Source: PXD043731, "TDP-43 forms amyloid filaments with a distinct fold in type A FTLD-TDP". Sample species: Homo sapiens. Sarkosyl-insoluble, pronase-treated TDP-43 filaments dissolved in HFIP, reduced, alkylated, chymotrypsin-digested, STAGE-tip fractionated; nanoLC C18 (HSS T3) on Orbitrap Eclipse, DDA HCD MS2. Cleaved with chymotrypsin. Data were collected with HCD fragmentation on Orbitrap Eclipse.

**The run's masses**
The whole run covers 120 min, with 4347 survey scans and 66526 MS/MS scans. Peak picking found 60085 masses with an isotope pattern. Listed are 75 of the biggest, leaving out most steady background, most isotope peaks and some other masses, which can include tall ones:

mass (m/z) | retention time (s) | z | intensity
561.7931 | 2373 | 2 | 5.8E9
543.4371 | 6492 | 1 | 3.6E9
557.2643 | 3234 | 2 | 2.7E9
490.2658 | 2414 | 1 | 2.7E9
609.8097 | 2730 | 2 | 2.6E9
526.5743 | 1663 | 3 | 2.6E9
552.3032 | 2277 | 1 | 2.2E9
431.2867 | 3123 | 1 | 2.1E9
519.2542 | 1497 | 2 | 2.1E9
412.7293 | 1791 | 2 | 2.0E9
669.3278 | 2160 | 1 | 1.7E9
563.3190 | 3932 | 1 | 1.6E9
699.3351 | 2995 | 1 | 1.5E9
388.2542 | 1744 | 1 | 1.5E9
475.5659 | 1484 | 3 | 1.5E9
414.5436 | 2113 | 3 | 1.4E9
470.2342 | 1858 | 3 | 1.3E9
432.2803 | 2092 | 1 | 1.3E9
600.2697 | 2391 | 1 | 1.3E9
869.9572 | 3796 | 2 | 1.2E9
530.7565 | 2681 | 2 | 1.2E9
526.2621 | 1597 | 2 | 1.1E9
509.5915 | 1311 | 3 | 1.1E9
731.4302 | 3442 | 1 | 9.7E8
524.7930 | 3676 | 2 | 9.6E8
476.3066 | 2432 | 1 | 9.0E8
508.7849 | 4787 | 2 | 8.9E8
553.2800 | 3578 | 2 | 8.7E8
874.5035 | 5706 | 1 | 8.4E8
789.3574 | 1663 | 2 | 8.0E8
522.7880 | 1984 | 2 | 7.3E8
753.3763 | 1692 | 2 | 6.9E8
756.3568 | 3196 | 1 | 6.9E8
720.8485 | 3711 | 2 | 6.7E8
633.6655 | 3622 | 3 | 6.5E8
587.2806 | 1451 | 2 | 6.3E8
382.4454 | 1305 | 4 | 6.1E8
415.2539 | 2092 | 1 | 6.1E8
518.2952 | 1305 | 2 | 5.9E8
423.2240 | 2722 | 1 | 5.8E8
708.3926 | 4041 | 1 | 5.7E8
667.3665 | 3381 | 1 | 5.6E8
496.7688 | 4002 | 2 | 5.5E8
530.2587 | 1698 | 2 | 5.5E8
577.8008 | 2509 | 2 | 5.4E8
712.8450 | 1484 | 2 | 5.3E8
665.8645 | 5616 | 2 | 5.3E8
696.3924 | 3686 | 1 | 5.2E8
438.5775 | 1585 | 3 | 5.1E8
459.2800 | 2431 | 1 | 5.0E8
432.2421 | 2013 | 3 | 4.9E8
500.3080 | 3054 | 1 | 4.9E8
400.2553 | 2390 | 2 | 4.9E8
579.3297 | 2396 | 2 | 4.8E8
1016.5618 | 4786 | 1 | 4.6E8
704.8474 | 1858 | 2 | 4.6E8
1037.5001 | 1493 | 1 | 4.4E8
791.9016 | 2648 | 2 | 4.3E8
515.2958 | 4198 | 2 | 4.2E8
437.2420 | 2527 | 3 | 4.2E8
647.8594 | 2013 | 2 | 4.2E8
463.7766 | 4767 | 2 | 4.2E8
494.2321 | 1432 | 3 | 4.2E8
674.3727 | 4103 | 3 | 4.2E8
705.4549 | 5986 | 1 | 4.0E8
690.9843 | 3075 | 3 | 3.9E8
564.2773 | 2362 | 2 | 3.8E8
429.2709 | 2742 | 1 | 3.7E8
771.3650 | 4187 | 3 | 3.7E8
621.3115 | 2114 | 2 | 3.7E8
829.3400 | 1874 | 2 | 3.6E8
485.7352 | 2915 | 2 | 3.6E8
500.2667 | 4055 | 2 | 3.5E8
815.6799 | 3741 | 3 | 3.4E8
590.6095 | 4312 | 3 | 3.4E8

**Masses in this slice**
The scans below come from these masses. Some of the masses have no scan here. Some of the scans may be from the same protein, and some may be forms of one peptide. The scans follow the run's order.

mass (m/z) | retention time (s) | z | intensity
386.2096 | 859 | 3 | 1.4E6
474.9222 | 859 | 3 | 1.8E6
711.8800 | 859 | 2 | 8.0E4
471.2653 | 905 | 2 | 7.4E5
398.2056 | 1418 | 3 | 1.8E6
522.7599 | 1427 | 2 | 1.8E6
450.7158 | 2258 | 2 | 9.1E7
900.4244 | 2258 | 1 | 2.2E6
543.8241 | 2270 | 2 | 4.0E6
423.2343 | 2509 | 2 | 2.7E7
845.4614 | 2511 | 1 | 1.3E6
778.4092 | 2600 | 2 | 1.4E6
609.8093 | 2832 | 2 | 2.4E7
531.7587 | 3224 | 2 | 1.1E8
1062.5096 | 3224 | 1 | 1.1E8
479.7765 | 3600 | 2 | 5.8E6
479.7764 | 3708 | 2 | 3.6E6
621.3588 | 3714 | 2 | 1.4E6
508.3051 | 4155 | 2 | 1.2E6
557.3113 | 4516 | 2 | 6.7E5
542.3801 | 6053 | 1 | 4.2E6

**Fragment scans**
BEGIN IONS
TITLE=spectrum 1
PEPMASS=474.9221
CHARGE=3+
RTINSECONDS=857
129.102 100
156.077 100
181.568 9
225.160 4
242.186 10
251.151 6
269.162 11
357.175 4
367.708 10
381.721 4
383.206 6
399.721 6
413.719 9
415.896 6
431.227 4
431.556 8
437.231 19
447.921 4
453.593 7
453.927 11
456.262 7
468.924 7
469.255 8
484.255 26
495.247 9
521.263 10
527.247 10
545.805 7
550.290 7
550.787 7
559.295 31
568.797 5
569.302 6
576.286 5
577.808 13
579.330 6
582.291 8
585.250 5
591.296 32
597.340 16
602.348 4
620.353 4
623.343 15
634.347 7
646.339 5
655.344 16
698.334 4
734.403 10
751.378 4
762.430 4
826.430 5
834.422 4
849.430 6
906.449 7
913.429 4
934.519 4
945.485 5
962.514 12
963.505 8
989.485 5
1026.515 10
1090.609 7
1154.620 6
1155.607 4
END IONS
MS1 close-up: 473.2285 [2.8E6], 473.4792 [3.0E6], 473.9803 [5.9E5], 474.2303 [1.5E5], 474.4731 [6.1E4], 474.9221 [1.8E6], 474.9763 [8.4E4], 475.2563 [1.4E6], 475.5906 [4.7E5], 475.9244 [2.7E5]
Possible identities:
#1 IKKM[Oxidation]GDHLTNLH: firm, 99%
From: Ferritin light chain (FTL, P02792)
Fragment annotation:
- 156.077: y1
- 225.160: b2-NH3
- 242.186: b2
- 251.151: y2-H2O
- 269.162: y2
- 367.708: y6^2+
- 383.206: y3
- 413.719: b7^2+
- 437.231: y11^3+
- 453.593: precursor-CH4SO^3+
- 453.927: precursor-CH4SO^3+ 13C
- 468.924: precursor-H2O^3+
- 469.255: precursor-NH3^3+
- 484.255: y4
- 495.247: y9-CH4SO^2+
- 527.247: y9^2+
- 559.295: y10-CH4SO^2+
- 568.797: b10-H2O^2+
- 569.302: b10-H2O^2+ 13C
- 577.808: b10^2+
- 579.330: y5-H2O
- 582.291: y10-H2O^2+
- 591.296: y10^2+
- 597.340: y5
- 623.343: y11-CH4SO^2+
- 634.347: b11^2+
- 646.339: y11-H2O^2+
- 655.344: y11^2+
- 734.403: y6
- 762.430: b7-CH4SO
- 826.430: b7
- 849.430: y7
- 906.449: y8
- 989.485: y9-CH4SO
- 1090.609: b10-CH4SO
- 1154.620: b10

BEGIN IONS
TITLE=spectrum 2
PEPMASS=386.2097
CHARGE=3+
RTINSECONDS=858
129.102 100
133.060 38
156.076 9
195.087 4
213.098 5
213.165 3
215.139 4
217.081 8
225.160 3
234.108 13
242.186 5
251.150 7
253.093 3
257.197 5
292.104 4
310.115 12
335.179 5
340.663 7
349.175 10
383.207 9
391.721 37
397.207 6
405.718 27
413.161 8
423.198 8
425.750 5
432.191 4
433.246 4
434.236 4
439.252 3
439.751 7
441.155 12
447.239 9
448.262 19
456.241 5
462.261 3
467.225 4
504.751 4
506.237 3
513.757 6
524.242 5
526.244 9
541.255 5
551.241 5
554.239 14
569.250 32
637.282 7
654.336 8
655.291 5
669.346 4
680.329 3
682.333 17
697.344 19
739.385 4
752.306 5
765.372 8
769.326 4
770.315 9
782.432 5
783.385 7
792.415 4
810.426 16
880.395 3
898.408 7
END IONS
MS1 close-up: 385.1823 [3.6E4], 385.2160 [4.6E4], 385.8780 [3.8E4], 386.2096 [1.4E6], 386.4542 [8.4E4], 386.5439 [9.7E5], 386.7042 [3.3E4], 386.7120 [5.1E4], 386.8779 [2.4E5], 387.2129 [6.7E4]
Possible identities:
#1 KKMGDHLTNL: tentative, 60%
#2 other: tentative, 40%
From: Ferritin light chain (FTL, P02792), if the peptide is right
Fragment annotation:
- 129.102: b2^2+
- 257.197: b2
- 310.115: GDH internal
- 340.663: b6-NH3^2+
- 349.175: b6^2+
- 397.207: b7-NH3^2+
- 405.718: b7^2+
- 423.198: GDHL internal
- 432.191: KMGD internal
- 441.155: MGDH internal
- 447.239: b8-H2O^2+
- 456.241: b8^2+
- 467.225: DHLT internal
- 504.751: b9-NH3^2+
- 669.346: a6
- 697.344: b6
- 782.432: a7
- 792.415: b7-H2O
- 810.426: b7

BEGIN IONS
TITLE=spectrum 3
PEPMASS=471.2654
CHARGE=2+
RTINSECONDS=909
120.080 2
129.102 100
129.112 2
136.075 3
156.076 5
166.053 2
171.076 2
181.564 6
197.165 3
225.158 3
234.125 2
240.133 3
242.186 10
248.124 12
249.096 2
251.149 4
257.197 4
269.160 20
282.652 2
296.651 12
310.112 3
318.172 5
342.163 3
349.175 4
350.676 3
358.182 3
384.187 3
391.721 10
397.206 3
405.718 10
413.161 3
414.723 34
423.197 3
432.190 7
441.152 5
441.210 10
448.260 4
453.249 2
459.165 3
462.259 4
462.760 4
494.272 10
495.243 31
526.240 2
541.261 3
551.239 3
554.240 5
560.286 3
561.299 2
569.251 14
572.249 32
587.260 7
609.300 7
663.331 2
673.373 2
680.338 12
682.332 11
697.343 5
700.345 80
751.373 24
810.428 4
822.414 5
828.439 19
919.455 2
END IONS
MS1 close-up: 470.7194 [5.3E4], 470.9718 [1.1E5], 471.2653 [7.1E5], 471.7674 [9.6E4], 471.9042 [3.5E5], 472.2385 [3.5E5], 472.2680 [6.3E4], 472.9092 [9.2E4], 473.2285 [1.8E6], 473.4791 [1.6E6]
Compared with scan 1, this peptide measures about 481.23 Da lighter. Shared peaks include that scan's b2. Shifted by that mass, divided by the ion's charge: that scan's y10^2+ to 350.676 (y6^2+ here), y11^2+ to 414.723 (y7^2+ here).
Possible identities:
#1 IKKMGDHL: firm, 99%
From: Ferritin light chain (FTL, P02792)
Fragment annotation:
- 225.158: b2-NH3
- 242.186: b2
- 251.149: y2-H2O
- 257.197: KK internal
- 269.160: y2
- 310.112: GDH internal
- 342.163: y6-NH3^2+
- 350.676: y6^2+
- 384.187: y3
- 397.206: b7-NH3^2+
- 405.718: b7^2+
- 414.723: y7^2+
- 423.197: y4-H2O
- 432.190: KMGD internal
- 441.152: MGDH internal
- 441.210: y4
- 462.259: precursor-H2O^2+
- 462.760: precursor-H2O^2+ 13C
- 554.240: y5-H2O
- 572.249: y5
- 673.373: b6
- 682.332: y6-H2O
- 700.345: y6
- 810.428: b7
- 828.439: y7

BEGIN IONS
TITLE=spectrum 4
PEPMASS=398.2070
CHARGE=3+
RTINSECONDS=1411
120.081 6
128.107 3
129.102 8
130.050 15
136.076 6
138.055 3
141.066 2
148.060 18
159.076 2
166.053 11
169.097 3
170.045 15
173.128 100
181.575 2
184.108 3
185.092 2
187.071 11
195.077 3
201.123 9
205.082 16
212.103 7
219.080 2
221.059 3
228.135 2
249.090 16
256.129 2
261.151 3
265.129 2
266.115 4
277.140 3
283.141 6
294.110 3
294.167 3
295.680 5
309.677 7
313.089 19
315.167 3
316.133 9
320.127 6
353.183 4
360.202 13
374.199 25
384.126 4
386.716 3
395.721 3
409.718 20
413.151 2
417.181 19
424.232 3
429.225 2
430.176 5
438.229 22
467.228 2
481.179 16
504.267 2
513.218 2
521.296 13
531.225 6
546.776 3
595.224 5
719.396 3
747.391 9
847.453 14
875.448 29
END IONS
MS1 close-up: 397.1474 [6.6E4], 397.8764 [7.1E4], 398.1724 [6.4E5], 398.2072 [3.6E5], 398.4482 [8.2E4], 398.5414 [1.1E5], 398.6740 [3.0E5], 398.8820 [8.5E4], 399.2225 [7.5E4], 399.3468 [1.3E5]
Possible identities:
#1 HRLGGPEAGLGE: firm, 99%
From: Ferritin light chain (FTL, P02792)
Fragment annotation:
- 130.050: y1-H2O
- 148.060: y1
- 187.071: y2-H2O
- 205.082: y2
- 212.103: GGP internal
- 228.135: LGG internal
- 261.151: b5^2+
- 277.140: b2-NH3
- 294.167: b2
- 309.677: b6^2+
- 374.199: b7^2+
- 409.718: b8^2+
- 429.225: b9-H2O^2+
- 438.229: b9^2+
- 504.267: b5-NH3
- 521.296: b5
- 719.396: a7
- 747.391: b7
- 847.453: a9
- 875.448: b9

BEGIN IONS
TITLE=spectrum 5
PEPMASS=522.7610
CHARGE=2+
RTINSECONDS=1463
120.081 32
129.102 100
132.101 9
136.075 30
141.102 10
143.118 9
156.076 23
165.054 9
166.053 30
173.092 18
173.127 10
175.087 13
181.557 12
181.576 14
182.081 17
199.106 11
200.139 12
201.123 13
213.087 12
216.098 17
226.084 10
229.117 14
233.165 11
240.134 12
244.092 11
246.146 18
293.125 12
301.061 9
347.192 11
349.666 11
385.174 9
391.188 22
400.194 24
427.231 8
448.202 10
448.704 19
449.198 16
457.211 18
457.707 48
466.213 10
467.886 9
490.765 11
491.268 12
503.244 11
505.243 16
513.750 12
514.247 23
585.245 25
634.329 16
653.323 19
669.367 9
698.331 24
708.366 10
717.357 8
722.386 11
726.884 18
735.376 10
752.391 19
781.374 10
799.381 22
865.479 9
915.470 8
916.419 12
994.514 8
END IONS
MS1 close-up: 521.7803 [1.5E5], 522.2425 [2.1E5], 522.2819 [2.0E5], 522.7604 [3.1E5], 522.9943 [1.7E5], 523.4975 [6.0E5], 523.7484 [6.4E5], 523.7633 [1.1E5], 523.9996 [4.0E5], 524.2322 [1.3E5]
Possible identities:
#1 KM[Oxidation]GDHLTNL: firm, 98%
From: Ferritin light chain (FTL, P02792)
Fragment annotation:
- 132.101: y1
- 229.117: y2-NH3
- 246.146: y2
- 293.125: b5^2+
- 347.192: y3
- 349.666: b6^2+
- 391.188: b7-H2O^2+
- 400.194: b7^2+
- 448.202: b8-H2O^2+
- 448.704: b8-NH3^2+
- 457.211: b8^2+
- 490.765: precursor-CH4SO^2+
- 491.268: precursor-CH4SO^2+ 13C
- 513.750: precursor-H2O^2+
- 514.247: precursor-NH3^2+
- 585.245: b5
- 634.329: b6-CH4SO
- 698.331: b6
- 735.376: b7-CH4SO
- 781.374: b7-H2O
- 799.381: b7
- 916.419: y8

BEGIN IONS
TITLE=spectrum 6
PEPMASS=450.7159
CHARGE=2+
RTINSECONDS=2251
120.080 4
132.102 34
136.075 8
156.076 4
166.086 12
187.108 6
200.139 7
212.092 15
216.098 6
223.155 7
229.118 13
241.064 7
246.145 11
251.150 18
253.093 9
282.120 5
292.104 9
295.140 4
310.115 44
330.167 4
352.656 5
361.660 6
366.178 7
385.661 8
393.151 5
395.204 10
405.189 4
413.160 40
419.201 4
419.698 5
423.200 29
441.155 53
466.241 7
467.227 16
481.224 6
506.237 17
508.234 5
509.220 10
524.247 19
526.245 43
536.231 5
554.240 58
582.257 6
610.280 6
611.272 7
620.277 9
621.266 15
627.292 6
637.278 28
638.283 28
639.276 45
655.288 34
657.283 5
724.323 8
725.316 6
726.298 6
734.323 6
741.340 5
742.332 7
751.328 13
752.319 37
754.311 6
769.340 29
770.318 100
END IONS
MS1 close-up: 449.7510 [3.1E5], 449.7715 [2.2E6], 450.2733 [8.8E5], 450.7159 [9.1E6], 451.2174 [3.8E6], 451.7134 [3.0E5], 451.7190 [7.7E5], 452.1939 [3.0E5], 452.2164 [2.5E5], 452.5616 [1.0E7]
Against scan 5, the neutral mass is about 144.09 Da lighter. The peaks in common include scan 5's y1 and y2. Moved by the same mass: that scan's b5 to 441.155 (b4 here), b6 to 554.240 (b5 here), b7 to 655.288 (b6 here).
Possible identities:
#1 MGDHLTNL: firm, 98%
From: Ferritin light chain (FTL, P02792)
Fragment annotation:
- 132.102: y1
- 229.118: y2-NH3
- 246.145: y2
- 310.115: GDH internal
- 330.167: y3-NH3
- 366.178: DHL internal
- 413.160: a4
- 423.200: GDHL internal
- 441.155: b4
- 466.241: HLTN internal
- 467.227: DHLT internal
- 526.245: a5
- 536.231: b5-H2O
- 554.240: b5
- 627.292: a6
- 637.278: b6-H2O
- 655.288: b6
- 751.328: b7-H2O

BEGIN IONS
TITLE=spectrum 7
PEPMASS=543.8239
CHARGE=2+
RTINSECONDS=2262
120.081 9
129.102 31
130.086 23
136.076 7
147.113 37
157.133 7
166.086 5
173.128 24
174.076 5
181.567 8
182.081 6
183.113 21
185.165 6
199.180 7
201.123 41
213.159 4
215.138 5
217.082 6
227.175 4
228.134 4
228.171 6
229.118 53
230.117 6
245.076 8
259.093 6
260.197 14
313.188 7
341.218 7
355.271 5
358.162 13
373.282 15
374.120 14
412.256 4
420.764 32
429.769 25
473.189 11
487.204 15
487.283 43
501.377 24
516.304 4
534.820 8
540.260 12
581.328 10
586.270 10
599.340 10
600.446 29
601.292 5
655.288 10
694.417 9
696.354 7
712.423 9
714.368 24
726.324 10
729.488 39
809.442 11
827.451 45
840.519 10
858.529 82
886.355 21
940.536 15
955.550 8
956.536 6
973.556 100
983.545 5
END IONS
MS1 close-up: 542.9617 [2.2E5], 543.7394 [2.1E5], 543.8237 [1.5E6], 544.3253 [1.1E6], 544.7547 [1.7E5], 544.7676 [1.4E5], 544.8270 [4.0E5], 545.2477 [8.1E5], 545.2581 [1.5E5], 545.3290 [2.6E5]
Possible identities:
#1 LDEEVKLIK: firm, 99%
From: Ferritin light chain (FTL, P02792)
Fragment annotation:
- 129.102: y1-H2O
- 130.086: y1-NH3
- 147.113: y1
- 199.180: LI-CO internal
- 201.123: a2
- 217.082: DE-CO internal
- 227.175: LI internal
- 228.171: VK internal
- 229.118: b2
- 245.076: DE internal
- 259.093: EE internal
- 260.197: y2
- 355.271: y3-H2O
- 358.162: b3
- 373.282: y3
- 374.120: DEE internal
- 420.764: y7-H2O^2+
- 429.769: y7^2+
- 473.189: DEEV internal
- 487.204: b4
- 487.283: y8^2+
- 501.377: y4
- 534.820: precursor-H2O^2+
- 586.270: b5
- 600.446: y5
- 696.354: b6-H2O
- 714.368: b6
- 729.488: y6
- 809.442: b7-H2O
- 827.451: b7
- 840.519: y7-H2O
- 858.529: y7
- 940.536: b8
- 955.550: y8-H2O
- 956.536: y8-NH3
- 973.556: y8

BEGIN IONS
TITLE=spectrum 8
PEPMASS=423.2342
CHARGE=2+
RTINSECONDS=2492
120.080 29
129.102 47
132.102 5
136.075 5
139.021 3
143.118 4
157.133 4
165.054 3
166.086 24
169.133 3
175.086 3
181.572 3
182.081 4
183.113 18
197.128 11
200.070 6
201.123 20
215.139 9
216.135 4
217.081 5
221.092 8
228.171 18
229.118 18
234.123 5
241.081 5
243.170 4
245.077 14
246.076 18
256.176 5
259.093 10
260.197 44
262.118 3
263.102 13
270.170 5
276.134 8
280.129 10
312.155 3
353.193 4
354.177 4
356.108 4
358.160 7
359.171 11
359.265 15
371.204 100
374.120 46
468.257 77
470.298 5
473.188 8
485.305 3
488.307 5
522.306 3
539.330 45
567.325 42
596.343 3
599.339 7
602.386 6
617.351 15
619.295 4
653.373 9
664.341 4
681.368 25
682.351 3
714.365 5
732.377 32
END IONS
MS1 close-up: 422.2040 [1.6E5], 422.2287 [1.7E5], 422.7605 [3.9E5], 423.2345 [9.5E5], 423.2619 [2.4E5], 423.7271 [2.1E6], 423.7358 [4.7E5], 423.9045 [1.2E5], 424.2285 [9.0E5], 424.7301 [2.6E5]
Relative to scan 7, this peptide measures about 241.18 Da lighter. The peaks in common include that scan's b2, b3 and b6. Moved by the same mass: scan 7's y3 to 132.102 (y1 here), y4 to 260.197 (y2 here), y5 to 359.265 (y3 here), y6 to 488.307 (y4 here), y7 to 617.351 (y5 here).
Possible identities:
#1 LDEEVKL: firm, 99%
From: Ferritin light chain (FTL, P02792) (or a close relative)
Fragment annotation:
- 132.102: y1
- 201.123: a2
- 229.118: b2
- 243.170: y2-NH3
- 260.197: y2
- 356.108: DEE-H2O internal
- 358.160: b3
- 359.265: y3
- 374.120: DEE internal
- 470.298: y4-H2O
- 473.188: DEEV internal
- 488.307: y4
- 599.339: y5-H2O
- 617.351: y5
- 714.365: b6
- 732.377: y6

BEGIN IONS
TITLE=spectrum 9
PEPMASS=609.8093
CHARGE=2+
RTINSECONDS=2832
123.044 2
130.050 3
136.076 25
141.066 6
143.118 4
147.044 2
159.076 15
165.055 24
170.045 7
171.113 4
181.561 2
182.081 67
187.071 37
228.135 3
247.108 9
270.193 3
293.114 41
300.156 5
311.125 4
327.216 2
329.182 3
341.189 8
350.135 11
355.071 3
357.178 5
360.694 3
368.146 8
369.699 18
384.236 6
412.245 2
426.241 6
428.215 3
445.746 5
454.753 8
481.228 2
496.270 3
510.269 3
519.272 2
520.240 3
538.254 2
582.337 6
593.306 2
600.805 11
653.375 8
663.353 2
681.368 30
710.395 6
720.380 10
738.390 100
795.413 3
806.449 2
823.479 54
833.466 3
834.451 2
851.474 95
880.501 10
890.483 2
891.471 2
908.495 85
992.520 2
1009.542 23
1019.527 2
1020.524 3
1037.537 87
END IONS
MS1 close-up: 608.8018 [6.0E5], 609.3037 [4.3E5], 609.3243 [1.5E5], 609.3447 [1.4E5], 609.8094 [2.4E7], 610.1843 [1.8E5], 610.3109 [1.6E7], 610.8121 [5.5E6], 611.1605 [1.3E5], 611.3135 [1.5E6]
Possible identities:
#1 RLGGPEAGLGEY: firm, 99%
From: Ferritin light chain (FTL, P02792)
Fragment annotation:
- 136.076: imm(Y)
- 143.118: LG-CO internal
- 159.076: GE-CO internal
- 171.113: LG internal
- 182.081: y1
- 187.071: GE internal
- 228.135: LGG internal
- 270.193: b2
- 293.114: y2-H2O
- 300.156: LGE internal
- 311.125: y2
- 327.216: b3
- 341.189: b7^2+
- 350.135: y3-H2O
- 357.178: GLGE internal
- 360.694: b8-H2O^2+
- 368.146: y3
- 369.699: b8^2+
- 384.236: b4
- 426.241: b9^2+
- 445.746: b10-H2O^2+
- 454.753: b10^2+
- 481.228: y4
- 510.269: b11-H2O^2+
- 519.272: b11^2+
- 520.240: y5-H2O
- 538.254: y5
- 593.306: b6-NH3
- 600.805: precursor-H2O^2+
- 653.375: a7
- 663.353: b7-H2O
- 681.368: b7
- 710.395: a8
- 720.380: b8-H2O
- 738.390: b8
- 823.479: a9
- 833.466: b9-H2O
- 834.451: b9-NH3
- 851.474: b9
- 880.501: a10
- 890.483: b10-H2O
- 891.471: b10-NH3
- 908.495: b10
- 1009.542: a11
- 1019.527: b11-H2O
- 1037.537: b11

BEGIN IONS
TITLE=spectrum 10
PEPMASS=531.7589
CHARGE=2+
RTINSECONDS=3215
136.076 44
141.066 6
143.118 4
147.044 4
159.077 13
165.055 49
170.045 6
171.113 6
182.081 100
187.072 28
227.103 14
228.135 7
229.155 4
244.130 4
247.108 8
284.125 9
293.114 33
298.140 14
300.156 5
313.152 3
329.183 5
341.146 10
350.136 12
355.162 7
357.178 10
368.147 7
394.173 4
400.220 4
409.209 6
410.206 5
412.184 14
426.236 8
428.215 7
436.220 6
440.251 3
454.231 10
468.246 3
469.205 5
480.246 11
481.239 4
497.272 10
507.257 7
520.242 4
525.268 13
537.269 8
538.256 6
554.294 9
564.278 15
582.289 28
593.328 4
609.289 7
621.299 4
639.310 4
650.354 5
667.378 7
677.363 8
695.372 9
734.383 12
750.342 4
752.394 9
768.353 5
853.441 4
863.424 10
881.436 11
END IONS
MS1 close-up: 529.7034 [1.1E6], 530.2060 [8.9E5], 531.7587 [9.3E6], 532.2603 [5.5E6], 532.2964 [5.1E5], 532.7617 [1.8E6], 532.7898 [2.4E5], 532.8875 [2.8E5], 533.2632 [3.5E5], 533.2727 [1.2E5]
Relative to scan 9, the neutral mass is about 156.10 Da lighter. Shared peaks include scan 9's y1, y3 and y5. Shifted by that mass: scan 9's b3 to 171.113 (b2 here), b4 to 228.135 (b3 here), b7 to 525.268 (b6 here), b8 to 582.289 (b7 here), b9 to 695.372 (b8 here).
Possible identities:
#1 LGGPEAGLGEY: firm, 99%
From: Ferritin light chain (FTL, P02792)
Fragment annotation:
- 136.076: imm(Y)
- 143.118: a2
- 159.077: GE-CO internal
- 171.113: b2
- 182.081: y1
- 187.072: GE internal
- 227.103: PE internal
- 228.135: b3
- 284.125: GPE internal
- 293.114: y2-H2O
- 298.140: PEA internal
- 300.156: LGE internal
- 341.146: GGPE internal
- 350.136: y3-H2O
- 355.162: GPEA internal
- 357.178: GLGE internal
- 368.147: y3
- 426.236: a5
- 436.220: b5-H2O
- 454.231: b5
- 468.246: PEAGL internal
- 497.272: a6
- 507.257: b6-H2O
- 520.242: y5-H2O
- 525.268: b6
- 538.256: y5
- 554.294: a7
- 564.278: b7-H2O
- 582.289: b7
- 609.289: y6
- 667.378: a8
- 677.363: b8-H2O
- 695.372: b8
- 734.383: b9-H2O
- 752.394: b9
- 853.441: a10
- 863.424: b10-H2O
- 881.436: b10

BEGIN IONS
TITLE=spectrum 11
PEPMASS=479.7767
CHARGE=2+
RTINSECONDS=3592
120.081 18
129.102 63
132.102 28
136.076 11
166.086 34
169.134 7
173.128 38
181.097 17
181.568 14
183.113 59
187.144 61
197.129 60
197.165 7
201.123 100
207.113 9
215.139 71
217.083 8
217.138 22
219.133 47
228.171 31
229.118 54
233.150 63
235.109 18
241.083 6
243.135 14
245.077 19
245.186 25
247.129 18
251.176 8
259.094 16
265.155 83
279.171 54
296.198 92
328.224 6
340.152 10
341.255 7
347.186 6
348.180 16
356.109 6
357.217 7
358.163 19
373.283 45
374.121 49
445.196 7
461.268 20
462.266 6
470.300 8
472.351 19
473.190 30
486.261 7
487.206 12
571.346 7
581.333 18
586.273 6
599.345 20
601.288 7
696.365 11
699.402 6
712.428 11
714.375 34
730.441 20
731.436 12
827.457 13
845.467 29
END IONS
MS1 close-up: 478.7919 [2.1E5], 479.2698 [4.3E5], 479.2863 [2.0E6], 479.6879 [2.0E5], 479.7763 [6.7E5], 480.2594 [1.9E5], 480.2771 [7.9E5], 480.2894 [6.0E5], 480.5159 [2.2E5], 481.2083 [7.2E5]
Relative to scan 8, this peptide measures about 113.09 Da heavier. Recurring here: scan 8's b2, b3, b6 and y1. Moved by the same mass: that scan's y2 to 373.283 (y3 here), y3 to 472.351 (y4 here), y5 to 730.441 (y6 here), y6 to 845.467 (y7 here).
Possible identities:
#1 LDEEVKLI: firm, 99%
From: Ferritin light chain (FTL, P02792)
Fragment annotation:
- 132.102: y1
- 201.123: a2
- 229.118: b2
- 245.186: y2
- 340.152: b3-H2O
- 341.255: VKL internal
- 356.109: DEE-H2O internal
- 357.217: EVK internal
- 358.163: b3
- 373.283: y3
- 374.121: DEE internal
- 470.300: EVKL internal
- 472.351: y4
- 473.190: DEEV internal
- 486.261: EEVK internal
- 487.206: b4
- 586.273: b5
- 696.365: b6-H2O
- 712.428: y6-H2O
- 714.375: b6
- 730.441: y6
- 827.457: b7
- 845.467: y7

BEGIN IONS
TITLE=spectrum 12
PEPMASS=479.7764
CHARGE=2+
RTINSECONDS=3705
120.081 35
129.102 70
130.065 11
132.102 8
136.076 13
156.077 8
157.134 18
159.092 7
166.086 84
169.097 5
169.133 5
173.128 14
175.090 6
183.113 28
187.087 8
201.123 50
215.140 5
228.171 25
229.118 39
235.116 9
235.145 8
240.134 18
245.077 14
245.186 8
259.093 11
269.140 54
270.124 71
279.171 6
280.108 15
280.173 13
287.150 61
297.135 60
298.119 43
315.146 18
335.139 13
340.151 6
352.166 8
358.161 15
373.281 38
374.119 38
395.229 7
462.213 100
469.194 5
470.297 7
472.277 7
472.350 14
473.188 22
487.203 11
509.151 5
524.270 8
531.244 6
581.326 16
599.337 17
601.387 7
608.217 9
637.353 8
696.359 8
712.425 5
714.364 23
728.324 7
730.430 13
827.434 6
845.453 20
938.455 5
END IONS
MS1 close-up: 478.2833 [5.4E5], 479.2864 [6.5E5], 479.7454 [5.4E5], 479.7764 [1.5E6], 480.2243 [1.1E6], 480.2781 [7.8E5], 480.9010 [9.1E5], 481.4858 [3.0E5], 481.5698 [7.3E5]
The same precursor as scan 11, but 2 min later. Recurring here: that scan's b4, b6, y1, y2, y3, y4, y6 and y7.
Possible identities:
#1 LDEEVKLI: firm, 99%
From: Ferritin light chain (FTL, P02792)
Fragment annotation:
- 132.102: y1
- 201.123: a2
- 229.118: b2
- 245.186: y2
- 340.151: b3-H2O
- 358.161: b3
- 373.281: y3
- 374.119: DEE internal
- 469.194: b4-H2O
- 470.297: EVKL internal
- 472.350: y4
- 473.188: DEEV internal
- 487.203: b4
- 601.387: y5
- 696.359: b6-H2O
- 712.425: y6-H2O
- 714.364: b6
- 730.430: y6
- 845.453: y7

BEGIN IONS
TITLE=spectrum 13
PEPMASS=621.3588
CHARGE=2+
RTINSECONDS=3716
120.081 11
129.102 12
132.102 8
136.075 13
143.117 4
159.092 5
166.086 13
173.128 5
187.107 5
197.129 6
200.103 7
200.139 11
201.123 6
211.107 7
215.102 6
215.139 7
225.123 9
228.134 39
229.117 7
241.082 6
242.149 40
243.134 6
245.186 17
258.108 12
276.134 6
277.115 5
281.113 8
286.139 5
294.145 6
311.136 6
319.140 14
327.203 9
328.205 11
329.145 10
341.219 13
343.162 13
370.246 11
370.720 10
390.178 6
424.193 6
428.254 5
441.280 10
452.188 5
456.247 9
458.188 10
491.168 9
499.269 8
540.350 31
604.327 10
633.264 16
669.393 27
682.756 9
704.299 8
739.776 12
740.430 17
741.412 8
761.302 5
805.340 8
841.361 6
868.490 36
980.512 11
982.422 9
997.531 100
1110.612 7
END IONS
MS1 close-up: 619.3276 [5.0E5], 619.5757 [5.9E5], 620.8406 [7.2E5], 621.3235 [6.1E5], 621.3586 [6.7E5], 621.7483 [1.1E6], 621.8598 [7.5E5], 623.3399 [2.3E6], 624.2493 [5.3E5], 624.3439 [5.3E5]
Possible identities:
#1 KQIAVEAQEIL: firm, 99%
From: Flotillin-2 (FLOT2, Q14254)
Fragment annotation:
- 132.102: y1
- 245.186: y2
- 311.136: EAQ-H2O internal
- 329.145: EAQ internal
- 370.246: b3
- 370.720: b7^2+
- 441.280: b4
- 458.188: EAQE internal
- 499.269: b9^2+
- 540.350: b5
- 669.393: b6
- 740.430: b7
- 868.490: b8
- 980.512: b9-NH3
- 997.531: b9
- 1110.612: b10

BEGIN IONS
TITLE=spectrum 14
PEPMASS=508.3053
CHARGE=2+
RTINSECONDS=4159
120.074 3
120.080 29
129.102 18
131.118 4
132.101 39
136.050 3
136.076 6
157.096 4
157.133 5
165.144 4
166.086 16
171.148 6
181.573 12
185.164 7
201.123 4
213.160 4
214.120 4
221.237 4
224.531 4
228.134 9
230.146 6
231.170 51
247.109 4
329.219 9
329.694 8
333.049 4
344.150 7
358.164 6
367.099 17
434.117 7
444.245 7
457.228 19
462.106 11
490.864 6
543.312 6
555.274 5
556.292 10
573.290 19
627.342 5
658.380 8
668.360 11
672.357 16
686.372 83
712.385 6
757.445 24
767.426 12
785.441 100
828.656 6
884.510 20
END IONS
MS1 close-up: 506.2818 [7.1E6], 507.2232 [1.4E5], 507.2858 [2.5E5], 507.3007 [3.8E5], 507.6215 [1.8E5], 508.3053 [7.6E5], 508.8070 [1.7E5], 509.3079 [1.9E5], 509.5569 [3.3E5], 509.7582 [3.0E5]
Possible identities:
#1 TKVDEIVVL: firm, 99%
From: Flotillin-2 (FLOT2, Q14254)
Fragment annotation:
- 132.101: y1
- 213.160: y2-H2O
- 231.170: y2
- 329.219: b3
- 444.245: b4
- 457.228: VDEI internal
- 555.274: b5-H2O
- 573.290: b5
- 658.380: a6
- 668.360: b6-H2O
- 686.372: b6
- 757.445: a7
- 767.426: b7-H2O
- 785.441: b7
- 884.510: b8

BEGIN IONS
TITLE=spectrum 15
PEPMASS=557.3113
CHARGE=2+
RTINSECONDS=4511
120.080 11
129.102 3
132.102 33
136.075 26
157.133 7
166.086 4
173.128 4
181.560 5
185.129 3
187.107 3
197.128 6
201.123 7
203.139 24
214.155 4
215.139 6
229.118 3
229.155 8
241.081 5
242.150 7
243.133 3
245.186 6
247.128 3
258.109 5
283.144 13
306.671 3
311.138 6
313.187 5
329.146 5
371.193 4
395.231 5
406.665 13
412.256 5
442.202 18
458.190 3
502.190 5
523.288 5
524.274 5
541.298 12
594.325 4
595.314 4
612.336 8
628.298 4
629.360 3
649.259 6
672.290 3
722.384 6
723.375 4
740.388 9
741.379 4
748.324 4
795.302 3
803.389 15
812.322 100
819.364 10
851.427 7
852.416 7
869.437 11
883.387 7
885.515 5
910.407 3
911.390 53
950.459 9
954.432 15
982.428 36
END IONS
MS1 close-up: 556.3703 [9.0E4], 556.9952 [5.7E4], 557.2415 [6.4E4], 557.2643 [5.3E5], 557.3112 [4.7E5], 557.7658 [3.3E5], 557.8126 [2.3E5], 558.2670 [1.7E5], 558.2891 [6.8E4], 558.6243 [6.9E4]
Compared with scan 13, the neutral mass is about 128.10 Da lighter. Recurring here: scan 13's y1 and y2. Moved by the same mass: that scan's b3 to 242.150 (b2 here), b4 to 313.187 (b3 here), b5 to 412.256 (b4 here), b6 to 541.298 (b5 here), b7 to 612.336 (b6 here).
Possible identities:
#1 QIAVEAQEIL: firm, 99%
From: Flotillin-2 (FLOT2, Q14254)
Fragment annotation:
- 132.102: y1
- 214.155: a2
- 242.150: b2
- 245.186: y2
- 311.138: EAQ-H2O internal
- 313.187: b3
- 329.146: EAQ internal
- 371.193: QEI internal
- 395.231: b4-NH3
- 412.256: b4
- 458.190: EAQE internal
- 523.288: b5-H2O
- 524.274: b5-NH3
- 541.298: b5
- 594.325: b6-H2O
- 595.314: b6-NH3
- 612.336: b6
- 722.384: b7-H2O
- 723.375: b7-NH3
- 740.388: b7
- 851.427: b8-H2O
- 852.416: b8-NH3
- 869.437: b8

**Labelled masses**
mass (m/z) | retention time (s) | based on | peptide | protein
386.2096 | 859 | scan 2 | KKMGDHLTNL (uncertain) | FTL, if the peptide is right
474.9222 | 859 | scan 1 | IKKM[Oxidation]GDHLTNLH | FTL
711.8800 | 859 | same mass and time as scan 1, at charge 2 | IKKM[Oxidation]GDHLTNLH | FTL
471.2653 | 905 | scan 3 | IKKMGDHL | FTL
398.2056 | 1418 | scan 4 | HRLGGPEAGLGE | FTL
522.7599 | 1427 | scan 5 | KM[Oxidation]GDHLTNL | FTL
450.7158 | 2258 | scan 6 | MGDHLTNL | FTL
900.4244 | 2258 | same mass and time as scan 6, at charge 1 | MGDHLTNL | FTL
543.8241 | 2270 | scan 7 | LDEEVKLIK | FTL
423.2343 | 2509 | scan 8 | LDEEVKL | FTL (or a close relative)
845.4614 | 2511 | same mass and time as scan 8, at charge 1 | LDEEVKL | FTL (or a close relative)
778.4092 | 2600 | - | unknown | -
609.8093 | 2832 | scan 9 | RLGGPEAGLGEY | FTL
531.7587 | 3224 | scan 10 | LGGPEAGLGEY | FTL
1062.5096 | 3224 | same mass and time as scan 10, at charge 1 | LGGPEAGLGEY | FTL
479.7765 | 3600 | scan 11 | LDEEVKLI | FTL
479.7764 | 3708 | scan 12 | LDEEVKLI | FTL
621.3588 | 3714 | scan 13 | KQIAVEAQEIL | FLOT2
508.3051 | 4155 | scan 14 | TKVDEIVVL | FLOT2
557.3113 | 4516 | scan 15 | QIAVEAQEIL | FLOT2
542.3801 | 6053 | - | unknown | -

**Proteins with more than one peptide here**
- Scans 1, 3, 4, 5, 6, 7, 8, 9, 10, 11 and 12: 10 peptides of Ferritin light chain (FTL, P02792). These scans cover residues 135-165 of its 175 residues. 1 of the peptides could also come from a close relative. Scan 2 may belong here too.
- Scans 13, 14 and 15: 3 peptides of Flotillin-2 (FLOT2, Q14254). These scans cover residues 266-276 and 376-384 of its 428 residues.